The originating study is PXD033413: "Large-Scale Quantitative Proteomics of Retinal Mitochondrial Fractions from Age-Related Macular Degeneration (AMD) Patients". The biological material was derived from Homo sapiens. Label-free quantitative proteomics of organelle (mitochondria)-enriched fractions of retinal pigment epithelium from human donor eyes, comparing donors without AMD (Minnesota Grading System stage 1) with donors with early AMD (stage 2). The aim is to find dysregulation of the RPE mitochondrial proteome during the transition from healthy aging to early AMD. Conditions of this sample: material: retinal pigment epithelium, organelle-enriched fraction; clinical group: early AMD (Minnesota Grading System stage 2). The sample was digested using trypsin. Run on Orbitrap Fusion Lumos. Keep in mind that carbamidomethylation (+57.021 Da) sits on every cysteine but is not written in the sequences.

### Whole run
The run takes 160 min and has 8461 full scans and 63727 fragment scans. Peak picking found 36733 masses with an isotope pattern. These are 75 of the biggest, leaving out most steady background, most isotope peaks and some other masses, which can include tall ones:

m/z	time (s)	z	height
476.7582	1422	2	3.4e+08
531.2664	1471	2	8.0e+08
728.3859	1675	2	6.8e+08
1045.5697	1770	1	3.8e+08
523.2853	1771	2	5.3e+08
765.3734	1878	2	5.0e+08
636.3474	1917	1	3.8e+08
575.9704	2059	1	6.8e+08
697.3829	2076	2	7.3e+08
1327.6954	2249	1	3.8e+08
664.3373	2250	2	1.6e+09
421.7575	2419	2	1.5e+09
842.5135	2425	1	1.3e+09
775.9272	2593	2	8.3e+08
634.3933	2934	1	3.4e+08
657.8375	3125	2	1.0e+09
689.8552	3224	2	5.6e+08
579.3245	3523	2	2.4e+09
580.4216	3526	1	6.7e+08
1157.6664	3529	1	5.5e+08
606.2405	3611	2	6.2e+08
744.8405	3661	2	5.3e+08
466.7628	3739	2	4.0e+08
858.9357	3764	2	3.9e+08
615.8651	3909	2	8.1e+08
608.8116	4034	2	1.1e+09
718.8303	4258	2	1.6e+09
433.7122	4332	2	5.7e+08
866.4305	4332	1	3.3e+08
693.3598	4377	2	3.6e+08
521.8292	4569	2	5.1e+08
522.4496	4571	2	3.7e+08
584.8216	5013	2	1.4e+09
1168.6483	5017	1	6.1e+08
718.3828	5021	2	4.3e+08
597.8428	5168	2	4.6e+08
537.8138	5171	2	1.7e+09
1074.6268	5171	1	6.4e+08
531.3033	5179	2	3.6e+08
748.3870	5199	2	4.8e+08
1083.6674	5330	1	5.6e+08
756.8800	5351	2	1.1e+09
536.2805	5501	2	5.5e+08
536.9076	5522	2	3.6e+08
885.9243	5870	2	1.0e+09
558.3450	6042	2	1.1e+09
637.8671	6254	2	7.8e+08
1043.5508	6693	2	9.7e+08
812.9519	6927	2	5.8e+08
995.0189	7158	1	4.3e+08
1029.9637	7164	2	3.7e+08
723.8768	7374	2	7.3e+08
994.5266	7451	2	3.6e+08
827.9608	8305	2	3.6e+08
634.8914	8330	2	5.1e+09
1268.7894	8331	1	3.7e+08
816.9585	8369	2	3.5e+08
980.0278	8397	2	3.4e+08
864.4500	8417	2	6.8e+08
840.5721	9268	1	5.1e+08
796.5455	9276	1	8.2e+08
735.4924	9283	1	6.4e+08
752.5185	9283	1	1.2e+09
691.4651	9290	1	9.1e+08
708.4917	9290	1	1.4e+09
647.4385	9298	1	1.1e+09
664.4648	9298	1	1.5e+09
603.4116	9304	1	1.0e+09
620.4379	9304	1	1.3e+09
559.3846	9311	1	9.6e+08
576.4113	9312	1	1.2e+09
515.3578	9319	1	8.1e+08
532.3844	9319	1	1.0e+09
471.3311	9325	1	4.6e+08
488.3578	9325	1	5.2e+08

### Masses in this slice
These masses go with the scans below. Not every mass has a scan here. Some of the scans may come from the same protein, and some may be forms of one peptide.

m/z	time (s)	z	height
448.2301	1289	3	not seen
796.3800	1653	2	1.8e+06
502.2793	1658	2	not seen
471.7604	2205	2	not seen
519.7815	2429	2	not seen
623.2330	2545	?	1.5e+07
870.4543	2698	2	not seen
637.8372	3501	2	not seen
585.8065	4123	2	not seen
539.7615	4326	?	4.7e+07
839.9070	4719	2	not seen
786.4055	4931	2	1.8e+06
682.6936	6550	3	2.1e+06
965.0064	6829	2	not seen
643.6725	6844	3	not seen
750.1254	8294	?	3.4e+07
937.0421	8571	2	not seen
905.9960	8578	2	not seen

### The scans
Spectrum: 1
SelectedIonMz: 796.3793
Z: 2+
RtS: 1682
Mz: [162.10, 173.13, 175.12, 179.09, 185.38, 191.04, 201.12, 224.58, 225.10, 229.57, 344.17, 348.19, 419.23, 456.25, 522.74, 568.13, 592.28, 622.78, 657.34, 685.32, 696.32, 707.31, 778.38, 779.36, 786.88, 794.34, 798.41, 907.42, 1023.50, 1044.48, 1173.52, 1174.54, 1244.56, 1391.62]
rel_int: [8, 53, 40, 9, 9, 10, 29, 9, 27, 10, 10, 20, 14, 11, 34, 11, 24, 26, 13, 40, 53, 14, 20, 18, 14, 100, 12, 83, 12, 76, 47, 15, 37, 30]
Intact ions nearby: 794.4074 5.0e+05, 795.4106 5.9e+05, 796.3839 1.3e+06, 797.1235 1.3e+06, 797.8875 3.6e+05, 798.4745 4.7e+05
Assignments: 794.34 is y(6), 907.42 is y(7), 1044.48 is y(8), 696.32 is y(11)++, 173.13 is a(2), 1173.52 is y(9), 175.12 is y(1), 685.32 is b(6), 1244.56 is y(10), 522.74 is y(8)++, 1391.62 is y(11), 201.12 is b(2), 622.78 is y(10)++, 592.28 is y(4), 348.19 is b(3), 419.23 is b(4), 707.31 is y(5), 657.34 is a(6), 798.41 is b(7)
Call: TVFAEHISDECKR
Posterior probability: 99%
Protein: Large ribosomal subunit protein uL3 (RPL3, P39023)

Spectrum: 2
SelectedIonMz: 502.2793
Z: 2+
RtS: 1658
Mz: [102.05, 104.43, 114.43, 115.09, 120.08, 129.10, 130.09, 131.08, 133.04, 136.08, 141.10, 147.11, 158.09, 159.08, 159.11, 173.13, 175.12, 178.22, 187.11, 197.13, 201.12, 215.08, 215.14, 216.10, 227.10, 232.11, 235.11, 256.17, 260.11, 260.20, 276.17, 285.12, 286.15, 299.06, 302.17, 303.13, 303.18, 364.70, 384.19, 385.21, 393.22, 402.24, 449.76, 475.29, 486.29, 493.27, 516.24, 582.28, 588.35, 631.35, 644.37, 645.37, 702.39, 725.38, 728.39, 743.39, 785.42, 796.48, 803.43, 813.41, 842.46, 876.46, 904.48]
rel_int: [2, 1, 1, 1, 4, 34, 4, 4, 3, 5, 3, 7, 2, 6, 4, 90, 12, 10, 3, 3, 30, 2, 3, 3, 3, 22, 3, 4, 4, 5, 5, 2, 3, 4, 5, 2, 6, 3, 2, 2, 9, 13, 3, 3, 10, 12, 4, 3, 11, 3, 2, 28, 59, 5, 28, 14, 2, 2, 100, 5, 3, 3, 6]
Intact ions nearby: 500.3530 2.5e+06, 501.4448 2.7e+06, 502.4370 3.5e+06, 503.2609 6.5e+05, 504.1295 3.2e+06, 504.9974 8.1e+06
Assignments: 803.43 is y(8), 173.13 is a(2), 702.39 is y(7), 201.12 is b(2), 645.37 is y(6), 402.24 is y(3), 493.27 is precursor-H2O++, 175.12 is y(1), 588.35 is y(5), 393.22 is y(8)-H2O++, 303.18 is y(2), 159.08 is TG internal, 302.17 is b(3), 159.11 is SV-CO internal, 131.08 is TG-CO internal, 197.13 is LT-H2O internal, 286.15 is y(2)-NH3, 449.76 is y(9)-H2O++, 216.10 is TGG internal, 187.11 is SV internal, 215.14 is LT internal, 303.13 is TGGS internal, 158.09 is y(1)-NH3
Call: SLTGGSVVQR
Posterior probability: 99%
Protein: Protein sel-1 homolog 1 (SEL1L, Q9UBV2)

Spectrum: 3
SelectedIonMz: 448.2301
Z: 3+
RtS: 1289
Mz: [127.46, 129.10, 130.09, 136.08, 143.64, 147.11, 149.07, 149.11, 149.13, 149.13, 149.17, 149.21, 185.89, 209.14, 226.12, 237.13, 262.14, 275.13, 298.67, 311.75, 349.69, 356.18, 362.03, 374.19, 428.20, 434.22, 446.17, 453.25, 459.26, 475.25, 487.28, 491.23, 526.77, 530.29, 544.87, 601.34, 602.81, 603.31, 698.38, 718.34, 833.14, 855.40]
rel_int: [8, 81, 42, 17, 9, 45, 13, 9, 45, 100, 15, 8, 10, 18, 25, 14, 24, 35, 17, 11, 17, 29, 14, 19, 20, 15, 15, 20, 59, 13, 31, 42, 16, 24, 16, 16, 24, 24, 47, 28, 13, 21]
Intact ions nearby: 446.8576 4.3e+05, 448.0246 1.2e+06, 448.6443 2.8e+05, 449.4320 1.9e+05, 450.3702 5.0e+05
Assignments: 129.10 is y(1)-H2O, 459.26 is y(4), 698.38 is y(7), 147.11 is y(1), 130.09 is y(1)-NH3, 530.29 is y(5), 349.69 is y(7)++, 601.34 is y(6), 446.17 is PSCT internal
Call: KAPSCTPAAPQSK
Posterior probability: 90%
Protein: Leucine-rich repeat, immunoglobulin-like domain and transmembrane domain-containing protein 2 (LRIT2, A6NDA9)
Another precursor seems to contribute: HHVLHDQNVDK, 3+, precursor 447.89. Ions: 262.14 is y(2), 275.13 is b(2), 374.19 is b(3), 475.25 is y(4), 487.28 is b(4), 603.31 is y(5), 718.34 is y(6), 855.40 is y(7)

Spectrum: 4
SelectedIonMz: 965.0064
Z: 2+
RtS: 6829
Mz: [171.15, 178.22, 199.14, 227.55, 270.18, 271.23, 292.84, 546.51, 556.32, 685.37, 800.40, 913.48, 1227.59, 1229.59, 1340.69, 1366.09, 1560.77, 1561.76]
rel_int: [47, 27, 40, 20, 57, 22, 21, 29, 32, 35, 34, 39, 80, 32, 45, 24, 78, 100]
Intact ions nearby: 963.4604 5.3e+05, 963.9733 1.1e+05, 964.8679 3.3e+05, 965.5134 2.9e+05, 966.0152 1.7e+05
Assignments: 1227.59 is y(11), 1560.77 is y(14), 270.18 is b(3), 171.15 is a(2), 1340.69 is y(12), 199.14 is b(2), 913.48 is y(8), 685.37 is y(6), 800.40 is y(7), 556.32 is y(5)
Call: VVAVGYINEAIDEGNPLR
Posterior probability: 99%
Protein: Ras GTPase-activating-like protein IQGAP2 (IQGAP2, Q13576)

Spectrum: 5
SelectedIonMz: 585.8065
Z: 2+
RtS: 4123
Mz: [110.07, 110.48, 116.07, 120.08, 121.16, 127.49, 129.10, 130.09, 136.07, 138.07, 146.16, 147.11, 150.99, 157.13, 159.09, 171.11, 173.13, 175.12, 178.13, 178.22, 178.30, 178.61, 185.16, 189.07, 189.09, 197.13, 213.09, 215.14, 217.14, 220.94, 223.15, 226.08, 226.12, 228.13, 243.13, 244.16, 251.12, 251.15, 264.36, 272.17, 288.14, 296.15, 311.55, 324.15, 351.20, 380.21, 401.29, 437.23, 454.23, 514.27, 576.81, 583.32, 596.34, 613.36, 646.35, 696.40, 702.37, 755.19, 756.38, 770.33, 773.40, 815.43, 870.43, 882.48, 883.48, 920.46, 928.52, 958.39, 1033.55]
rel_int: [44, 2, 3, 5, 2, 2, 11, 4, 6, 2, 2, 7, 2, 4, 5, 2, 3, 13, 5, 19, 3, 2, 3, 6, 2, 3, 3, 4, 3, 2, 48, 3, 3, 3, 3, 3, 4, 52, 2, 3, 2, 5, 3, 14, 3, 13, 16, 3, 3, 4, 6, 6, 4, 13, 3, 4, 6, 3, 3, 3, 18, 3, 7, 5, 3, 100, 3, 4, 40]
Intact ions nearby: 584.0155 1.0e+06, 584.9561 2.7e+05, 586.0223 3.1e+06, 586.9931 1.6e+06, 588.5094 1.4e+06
Assignments: 920.46 is y(7), 251.15 is b(2), 223.15 is a(2), 110.07 is immonium H, 1033.55 is y(8), 773.40 is y(6), 401.29 is y(3), 613.36 is y(5), 175.12 is y(1), 380.21 is b(3)-H2O, 120.08 is immonium F, 596.34 is y(5)-NH3, 770.33 is b(6), 213.09 is PD internal
Call: HLFCPDLLR
Posterior probability: 99%
Protein: Peroxisomal 2,4-dienoyl-CoA reductase [(3E)-enoyl-CoA-producing] (DECR2, Q9NUI1)

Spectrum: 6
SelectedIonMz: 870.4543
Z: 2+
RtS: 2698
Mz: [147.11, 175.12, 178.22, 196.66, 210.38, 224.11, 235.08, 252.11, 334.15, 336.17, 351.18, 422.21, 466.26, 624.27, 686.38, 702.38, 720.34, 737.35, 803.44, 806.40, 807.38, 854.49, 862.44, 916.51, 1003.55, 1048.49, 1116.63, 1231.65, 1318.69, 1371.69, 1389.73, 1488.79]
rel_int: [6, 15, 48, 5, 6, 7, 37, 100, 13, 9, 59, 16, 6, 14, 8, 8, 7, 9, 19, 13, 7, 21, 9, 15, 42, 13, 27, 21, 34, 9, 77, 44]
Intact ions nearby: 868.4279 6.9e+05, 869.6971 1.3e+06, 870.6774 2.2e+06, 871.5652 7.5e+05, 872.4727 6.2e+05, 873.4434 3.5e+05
Compared with scan 2, the neutral mass is about 736.35 Da heavier. Shared peaks include that scan's y(1), y(7) and y(8).
Assignments: 252.11 is b(2), 1389.73 is y(14), 351.18 is b(3), 1488.79 is y(15), 1003.55 is y(10), 235.08 is b(2)-NH3, 1318.69 is y(13), 1116.63 is y(11), 1231.65 is y(12), 803.44 is y(8), 422.21 is b(4), 175.12 is y(1), 916.51 is y(9), 624.27 is b(6), 334.15 is b(3)-NH3, 737.35 is b(7), 702.38 is y(7), 224.11 is a(2)
Call: NHVASDISLTGGSVVQR
Posterior probability: 99%
Protein: Protein sel-1 homolog 1 (SEL1L, Q9UBV2)

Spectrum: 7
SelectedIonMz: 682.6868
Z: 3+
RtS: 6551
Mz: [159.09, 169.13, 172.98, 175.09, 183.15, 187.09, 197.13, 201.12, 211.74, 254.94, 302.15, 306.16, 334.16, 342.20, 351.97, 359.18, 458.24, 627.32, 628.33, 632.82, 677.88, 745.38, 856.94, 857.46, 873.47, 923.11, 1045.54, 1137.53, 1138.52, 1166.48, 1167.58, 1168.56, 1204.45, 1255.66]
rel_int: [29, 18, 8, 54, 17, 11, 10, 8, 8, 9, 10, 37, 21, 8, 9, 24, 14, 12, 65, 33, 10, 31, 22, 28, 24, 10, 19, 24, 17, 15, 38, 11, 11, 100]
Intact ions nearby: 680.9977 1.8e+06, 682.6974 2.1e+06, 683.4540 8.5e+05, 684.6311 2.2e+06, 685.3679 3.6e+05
Assignments: 1255.66 is y(12), 628.33 is y(12)++, 306.16 is a(2), 745.38 is y(7), 159.09 is immonium W, 873.47 is y(8), 359.18 is GGML internal, 856.94 is y(17)++, 334.16 is b(2), 1045.54 is y(10), 169.13 is VP-CO internal, 677.88 is y(13)++, 302.15 is GML internal, 197.13 is VP internal, 201.12 is SI internal
Call: FWGGMLVPIGDKPSSIADR
Posterior probability: 90%
Protein: Sorting and assembly machinery component 50 homolog (SAMM50, Q9Y512)

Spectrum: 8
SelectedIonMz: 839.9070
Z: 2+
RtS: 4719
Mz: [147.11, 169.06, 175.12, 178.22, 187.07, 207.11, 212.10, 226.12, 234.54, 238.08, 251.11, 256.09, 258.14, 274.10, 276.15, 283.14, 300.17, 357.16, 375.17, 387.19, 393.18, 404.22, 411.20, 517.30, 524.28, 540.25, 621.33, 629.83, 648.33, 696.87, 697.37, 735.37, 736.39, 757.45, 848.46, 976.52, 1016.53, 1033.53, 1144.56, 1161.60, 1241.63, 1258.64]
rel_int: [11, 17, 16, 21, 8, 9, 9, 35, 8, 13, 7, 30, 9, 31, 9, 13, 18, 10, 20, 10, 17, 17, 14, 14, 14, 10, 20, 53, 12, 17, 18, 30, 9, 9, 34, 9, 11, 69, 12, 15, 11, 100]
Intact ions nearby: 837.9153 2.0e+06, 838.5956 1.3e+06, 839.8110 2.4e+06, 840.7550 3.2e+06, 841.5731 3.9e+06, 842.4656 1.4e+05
Assignments: 1258.64 is y(11), 1033.53 is y(9), 629.83 is y(11)++, 226.12 is PQ internal, 848.46 is y(7), 274.10 is b(3), 735.37 is y(6), 256.09 is b(3)-H2O, 404.22 is y(3), 169.06 is b(2)-H2O, 1161.60 is y(10), 517.30 is y(4), 524.28 is PQGQL internal, 411.20 is PQGQ internal, 283.14 is PQG internal, 1144.56 is y(10)-NH3, 648.33 is y(5), 147.11 is y(1), 1241.63 is y(11)-NH3, 387.19 is y(3)-NH3, 258.14 is y(2)-H2O, 976.52 is y(8), 276.15 is y(2), 187.07 is b(2)
Call: EGSFPQGQLSMLQEK
Posterior probability: 99%
Protein: Alpha-mannosidase 2 (MAN2A1, Q16706)

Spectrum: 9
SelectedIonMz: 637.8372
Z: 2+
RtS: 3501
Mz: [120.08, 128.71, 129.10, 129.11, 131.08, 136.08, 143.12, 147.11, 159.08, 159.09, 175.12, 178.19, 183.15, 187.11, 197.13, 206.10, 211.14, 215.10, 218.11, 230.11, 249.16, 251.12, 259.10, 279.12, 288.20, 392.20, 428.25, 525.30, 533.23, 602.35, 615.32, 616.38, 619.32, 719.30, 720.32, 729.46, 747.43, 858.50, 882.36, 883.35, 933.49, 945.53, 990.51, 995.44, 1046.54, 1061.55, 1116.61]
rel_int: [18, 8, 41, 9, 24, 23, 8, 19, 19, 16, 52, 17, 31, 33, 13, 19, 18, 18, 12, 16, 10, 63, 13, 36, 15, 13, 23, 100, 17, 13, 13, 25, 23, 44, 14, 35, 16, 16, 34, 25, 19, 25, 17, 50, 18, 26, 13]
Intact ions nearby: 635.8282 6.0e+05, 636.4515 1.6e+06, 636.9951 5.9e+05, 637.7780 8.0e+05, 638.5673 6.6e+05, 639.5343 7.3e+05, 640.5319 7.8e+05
Assignments: 175.12 is y(1), 729.46 is y(6), 945.53 is y(8), 616.38 is y(5), 131.08 is a(2), 159.08 is b(2), 858.50 is y(7), 288.20 is y(2), 1116.61 is y(10)
Call: SAGNSELSLQLR
Posterior probability: 99%
Protein: Sorting nexin-17 (SNX17, Q15036)

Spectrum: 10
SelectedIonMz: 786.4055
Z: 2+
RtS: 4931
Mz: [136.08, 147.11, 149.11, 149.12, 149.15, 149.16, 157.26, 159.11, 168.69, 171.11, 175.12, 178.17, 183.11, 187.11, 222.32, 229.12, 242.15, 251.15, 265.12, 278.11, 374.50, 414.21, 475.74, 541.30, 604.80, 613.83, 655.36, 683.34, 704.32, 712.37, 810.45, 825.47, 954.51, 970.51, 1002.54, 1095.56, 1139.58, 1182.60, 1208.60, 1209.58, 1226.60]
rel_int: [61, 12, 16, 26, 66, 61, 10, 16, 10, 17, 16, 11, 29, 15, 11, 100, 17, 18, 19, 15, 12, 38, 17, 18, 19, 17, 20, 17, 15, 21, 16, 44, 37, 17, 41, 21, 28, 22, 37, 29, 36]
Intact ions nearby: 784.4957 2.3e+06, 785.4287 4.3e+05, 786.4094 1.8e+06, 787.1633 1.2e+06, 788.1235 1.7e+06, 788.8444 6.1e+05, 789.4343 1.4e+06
Assignments: 229.12 is y(2)-H2O, 136.08 is immonium Y, 825.47 is b(7), 414.21 is b(3), 1208.60 is b(11)-H2O, 954.51 is b(8), 1226.60 is b(11), 1209.58 is b(11)-NH3, 1139.58 is b(10), 712.37 is b(6), 655.36 is b(5), 604.80 is b(11)-H2O++, 251.15 is HI internal, 171.11 is GI internal, 242.15 is IQ internal, 159.11 is SV-CO internal, 187.11 is SV internal
Call: LYHIQGIEGQSVEV
Posterior probability: 99%
Protein: Alpha-mannosidase 2 (MAN2A1, Q16706)

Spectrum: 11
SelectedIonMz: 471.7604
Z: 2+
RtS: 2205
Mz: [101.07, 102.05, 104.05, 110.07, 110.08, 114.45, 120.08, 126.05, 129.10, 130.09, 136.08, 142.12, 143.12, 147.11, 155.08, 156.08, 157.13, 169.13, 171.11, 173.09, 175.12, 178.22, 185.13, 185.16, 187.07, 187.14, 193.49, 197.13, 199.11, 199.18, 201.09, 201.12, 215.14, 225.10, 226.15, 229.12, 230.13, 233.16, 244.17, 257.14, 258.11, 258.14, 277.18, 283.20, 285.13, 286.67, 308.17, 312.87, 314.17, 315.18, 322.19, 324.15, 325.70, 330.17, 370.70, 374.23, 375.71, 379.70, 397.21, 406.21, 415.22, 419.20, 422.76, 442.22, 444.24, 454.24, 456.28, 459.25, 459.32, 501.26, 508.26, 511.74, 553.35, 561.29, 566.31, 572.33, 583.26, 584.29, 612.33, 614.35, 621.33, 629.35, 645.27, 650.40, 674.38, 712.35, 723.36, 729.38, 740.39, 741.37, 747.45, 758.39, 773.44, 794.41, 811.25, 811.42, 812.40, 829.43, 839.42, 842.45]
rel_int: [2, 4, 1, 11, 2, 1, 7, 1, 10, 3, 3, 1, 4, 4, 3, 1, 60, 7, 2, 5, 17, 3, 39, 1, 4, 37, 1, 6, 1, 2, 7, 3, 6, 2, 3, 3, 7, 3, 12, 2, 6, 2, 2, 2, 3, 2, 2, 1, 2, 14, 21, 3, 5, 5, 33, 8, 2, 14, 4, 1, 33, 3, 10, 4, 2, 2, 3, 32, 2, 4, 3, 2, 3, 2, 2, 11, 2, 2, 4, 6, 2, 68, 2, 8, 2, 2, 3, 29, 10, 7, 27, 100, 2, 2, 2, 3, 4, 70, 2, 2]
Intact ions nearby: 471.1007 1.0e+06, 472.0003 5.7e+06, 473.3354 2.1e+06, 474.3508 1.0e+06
Assignments: 758.39 is y(6), 829.43 is y(7), 629.35 is y(5), 157.13 is a(2), 185.13 is b(2), 415.22 is y(7)++, 370.70 is y(6)-H2O++, 459.25 is y(3), 322.19 is y(2), 175.12 is y(1), 315.18 is y(5)++, 379.70 is y(6)++, 110.07 is immonium H, 572.33 is y(4), 740.39 is y(6)-H2O, 741.37 is y(6)-NH3, 201.09 is AE internal, 120.08 is immonium F, 258.11 is AEG internal, 173.09 is AE-CO internal, 143.12 is GL-CO internal, 102.05 is immonium E, 812.40 is y(7)-NH3, 187.07 is EG internal, 612.33 is y(5)-NH3, 442.22 is y(3)-NH3, 285.13 is HF internal, 811.42 is y(7)-H2O, 257.14 is HF-CO internal, 286.67 is y(4)++, 171.11 is GL internal, 314.17 is b(3), 621.33 is b(6), 308.17 is GLH internal, 406.21 is y(7)-H2O++
Call: LAEGLHFR
Posterior probability: 99%
Protein: Prohibitin-2 (PHB2, Q99623)

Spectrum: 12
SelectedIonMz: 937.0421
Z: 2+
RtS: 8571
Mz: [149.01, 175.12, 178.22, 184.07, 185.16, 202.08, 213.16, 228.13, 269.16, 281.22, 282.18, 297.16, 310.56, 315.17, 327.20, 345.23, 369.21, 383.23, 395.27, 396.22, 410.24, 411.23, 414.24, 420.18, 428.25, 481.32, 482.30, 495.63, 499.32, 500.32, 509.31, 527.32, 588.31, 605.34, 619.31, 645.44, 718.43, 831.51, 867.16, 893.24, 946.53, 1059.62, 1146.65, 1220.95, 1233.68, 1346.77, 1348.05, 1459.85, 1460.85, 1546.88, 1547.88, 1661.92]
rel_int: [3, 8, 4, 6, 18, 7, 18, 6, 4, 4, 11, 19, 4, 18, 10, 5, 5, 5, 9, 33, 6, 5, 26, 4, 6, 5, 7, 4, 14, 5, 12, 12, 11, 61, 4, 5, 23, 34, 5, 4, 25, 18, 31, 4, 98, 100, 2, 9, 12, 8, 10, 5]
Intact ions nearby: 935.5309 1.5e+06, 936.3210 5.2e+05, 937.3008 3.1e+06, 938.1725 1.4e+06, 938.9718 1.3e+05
Assignments: 1346.77 is y(12), 1233.68 is y(11), 605.34 is y(5), 831.51 is y(7), 396.22 is b(4)-H2O, 1146.65 is y(10), 414.24 is b(4), 946.53 is y(8), 718.43 is y(6), 297.16 is LNS-H2O internal, 213.16 is b(2), 315.17 is LNS internal, 185.16 is a(2), 1059.62 is y(9), 499.32 is a(5), 509.31 is b(5)-H2O, 1460.85 is y(13) isotope, 527.32 is b(5), 588.31 is y(5)-NH3, 327.20 is b(3), 1547.88 is y(14) isotope, 1459.85 is y(13), 1546.88 is y(14), 175.12 is y(1), 202.08 is NS internal, 428.25 is LNSI internal, 228.13 is LN internal, 184.07 is NS-H2O internal, 345.23 is y(3)
Call: VLNSIISSLDLLPYGLR
Posterior probability: 99%
Protein: Ras GTPase-activating-like protein IQGAP2 (IQGAP2, Q13576)

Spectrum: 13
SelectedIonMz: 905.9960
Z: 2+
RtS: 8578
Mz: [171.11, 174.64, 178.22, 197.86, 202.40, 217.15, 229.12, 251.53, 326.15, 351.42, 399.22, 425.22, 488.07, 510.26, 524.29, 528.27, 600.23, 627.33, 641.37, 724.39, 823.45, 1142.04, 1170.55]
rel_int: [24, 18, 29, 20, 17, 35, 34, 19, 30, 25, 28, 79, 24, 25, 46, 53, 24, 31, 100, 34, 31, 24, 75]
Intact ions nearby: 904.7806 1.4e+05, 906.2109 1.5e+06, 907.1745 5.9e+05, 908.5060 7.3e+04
Assignments: 641.37 is y(6), 425.22 is PPMV internal, 528.27 is b(5), 524.29 is PPMVV internal, 217.15 is y(2), 229.12 is b(2), 823.45 is b(8)-H2O, 627.33 is b(6), 326.15 is PPM internal, 399.22 is VVEA internal, 510.26 is b(5)-H2O, 171.11 is AV internal
Call: EVVEAVTIVETPPMVVV
Posterior probability: 90%
Protein: Large ribosomal subunit protein uL3 (RPL3, P39023)

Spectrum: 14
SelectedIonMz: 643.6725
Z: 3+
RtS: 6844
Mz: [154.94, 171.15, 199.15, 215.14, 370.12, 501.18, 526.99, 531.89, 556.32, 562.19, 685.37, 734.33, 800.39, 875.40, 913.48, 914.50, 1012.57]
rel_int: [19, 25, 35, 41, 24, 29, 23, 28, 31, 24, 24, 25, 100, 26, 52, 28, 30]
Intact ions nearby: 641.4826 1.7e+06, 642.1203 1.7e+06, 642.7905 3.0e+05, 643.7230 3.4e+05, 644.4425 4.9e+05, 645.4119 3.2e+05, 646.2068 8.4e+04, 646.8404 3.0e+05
The same neutral mass as scan 4, in a different charge state and at about the same time. The peaks in common include scan 4's b(2), y(5), y(6), y(7) and y(8).
Assignments: 800.39 is y(7), 913.48 is y(8), 199.15 is b(2), 556.32 is y(5), 171.15 is a(2), 685.37 is y(6)
Call: VVAVGYINEAIDEGNPLR
Posterior probability: 90%
Protein: Ras GTPase-activating-like protein IQGAP2 (IQGAP2, Q13576)

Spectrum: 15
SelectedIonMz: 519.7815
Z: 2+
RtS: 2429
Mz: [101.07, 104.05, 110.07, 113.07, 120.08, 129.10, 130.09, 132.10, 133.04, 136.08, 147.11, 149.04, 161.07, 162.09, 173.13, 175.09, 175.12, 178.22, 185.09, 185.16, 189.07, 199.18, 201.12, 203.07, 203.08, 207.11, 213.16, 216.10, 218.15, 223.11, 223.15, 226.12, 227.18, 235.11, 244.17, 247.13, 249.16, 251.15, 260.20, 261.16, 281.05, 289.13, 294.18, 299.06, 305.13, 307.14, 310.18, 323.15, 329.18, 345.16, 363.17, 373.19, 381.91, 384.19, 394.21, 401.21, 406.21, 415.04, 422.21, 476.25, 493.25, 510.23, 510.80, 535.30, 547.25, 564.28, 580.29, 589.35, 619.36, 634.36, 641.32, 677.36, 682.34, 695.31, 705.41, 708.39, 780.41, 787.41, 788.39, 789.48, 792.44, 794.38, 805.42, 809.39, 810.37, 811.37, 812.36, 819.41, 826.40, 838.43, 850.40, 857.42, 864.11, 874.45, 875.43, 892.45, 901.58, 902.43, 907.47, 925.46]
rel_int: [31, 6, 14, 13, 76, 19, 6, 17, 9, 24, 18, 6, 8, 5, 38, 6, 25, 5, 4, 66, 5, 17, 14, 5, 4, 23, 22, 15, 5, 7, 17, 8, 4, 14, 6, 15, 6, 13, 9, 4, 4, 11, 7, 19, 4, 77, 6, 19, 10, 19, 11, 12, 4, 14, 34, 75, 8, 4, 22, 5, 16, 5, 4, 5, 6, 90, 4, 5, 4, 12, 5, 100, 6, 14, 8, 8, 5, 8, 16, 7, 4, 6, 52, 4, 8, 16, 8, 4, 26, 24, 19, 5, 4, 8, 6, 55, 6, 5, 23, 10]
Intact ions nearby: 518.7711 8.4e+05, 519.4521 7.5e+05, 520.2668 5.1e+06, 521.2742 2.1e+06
Assignments: 185.16 is a(2), 826.40 is y(8), 907.47 is b(9), 213.16 is b(2), 132.10 is y(1), 247.13 is y(2), 110.07 is immonium H, 634.36 is b(6), 925.46 is y(9), 705.41 is b(7), 535.30 is b(5), 641.32 is y(6), 809.39 is y(8)-NH3, 792.44 is b(8)
Call: LVANHVASDI
Posterior probability: 90%
Protein: Protein sel-1 homolog 1 (SEL1L, Q9UBV2)

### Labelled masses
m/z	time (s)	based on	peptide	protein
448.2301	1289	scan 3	KAPSCTPAAPQSK	LRIT2
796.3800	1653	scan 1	TVFAEHISDECKR	RPL3
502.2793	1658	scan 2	SLTGGSVVQR	SEL1L
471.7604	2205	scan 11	LAEGLHFR	PHB2
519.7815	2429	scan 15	LVANHVASDI	SEL1L
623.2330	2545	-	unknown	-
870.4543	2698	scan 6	NHVASDISLTGGSVVQR	SEL1L
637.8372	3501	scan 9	SAGNSELSLQLR	SNX17
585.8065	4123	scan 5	HLFCPDLLR	DECR2
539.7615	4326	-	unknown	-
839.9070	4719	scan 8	EGSFPQGQLSMLQEK	MAN2A1
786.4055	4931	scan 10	LYHIQGIEGQSVEV	MAN2A1
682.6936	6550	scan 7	FWGGMLVPIGDKPSSIADR	SAMM50
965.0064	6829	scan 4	VVAVGYINEAIDEGNPLR	IQGAP2
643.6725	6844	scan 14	VVAVGYINEAIDEGNPLR	IQGAP2
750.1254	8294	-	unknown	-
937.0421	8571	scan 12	VLNSIISSLDLLPYGLR	IQGAP2
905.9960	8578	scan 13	EVVEAVTIVETPPMVVV	RPL3

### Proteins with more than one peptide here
- Scans 1 and 13: 2 peptides of Large ribosomal subunit protein uL3 (RPL3, P39023). These scans cover residues 71-87 and 104-116 of its 403 residues.
- Scans 2, 6 and 15: 3 peptides of Protein sel-1 homolog 1 (SEL1L, Q9UBV2). These scans cover residues 320-339 of its 794 residues.
- Scans 4, 12 and 14: 2 peptides of Ras GTPase-activating-like protein IQGAP2 (IQGAP2, Q13576). These scans cover residues 454-471 and 1058-1074 of its 1575 residues.
- Scans 8 and 10: 2 peptides of Alpha-mannosidase 2 (MAN2A1, Q16706). These scans cover residues 40-54 and 851-864 of its 1144 residues.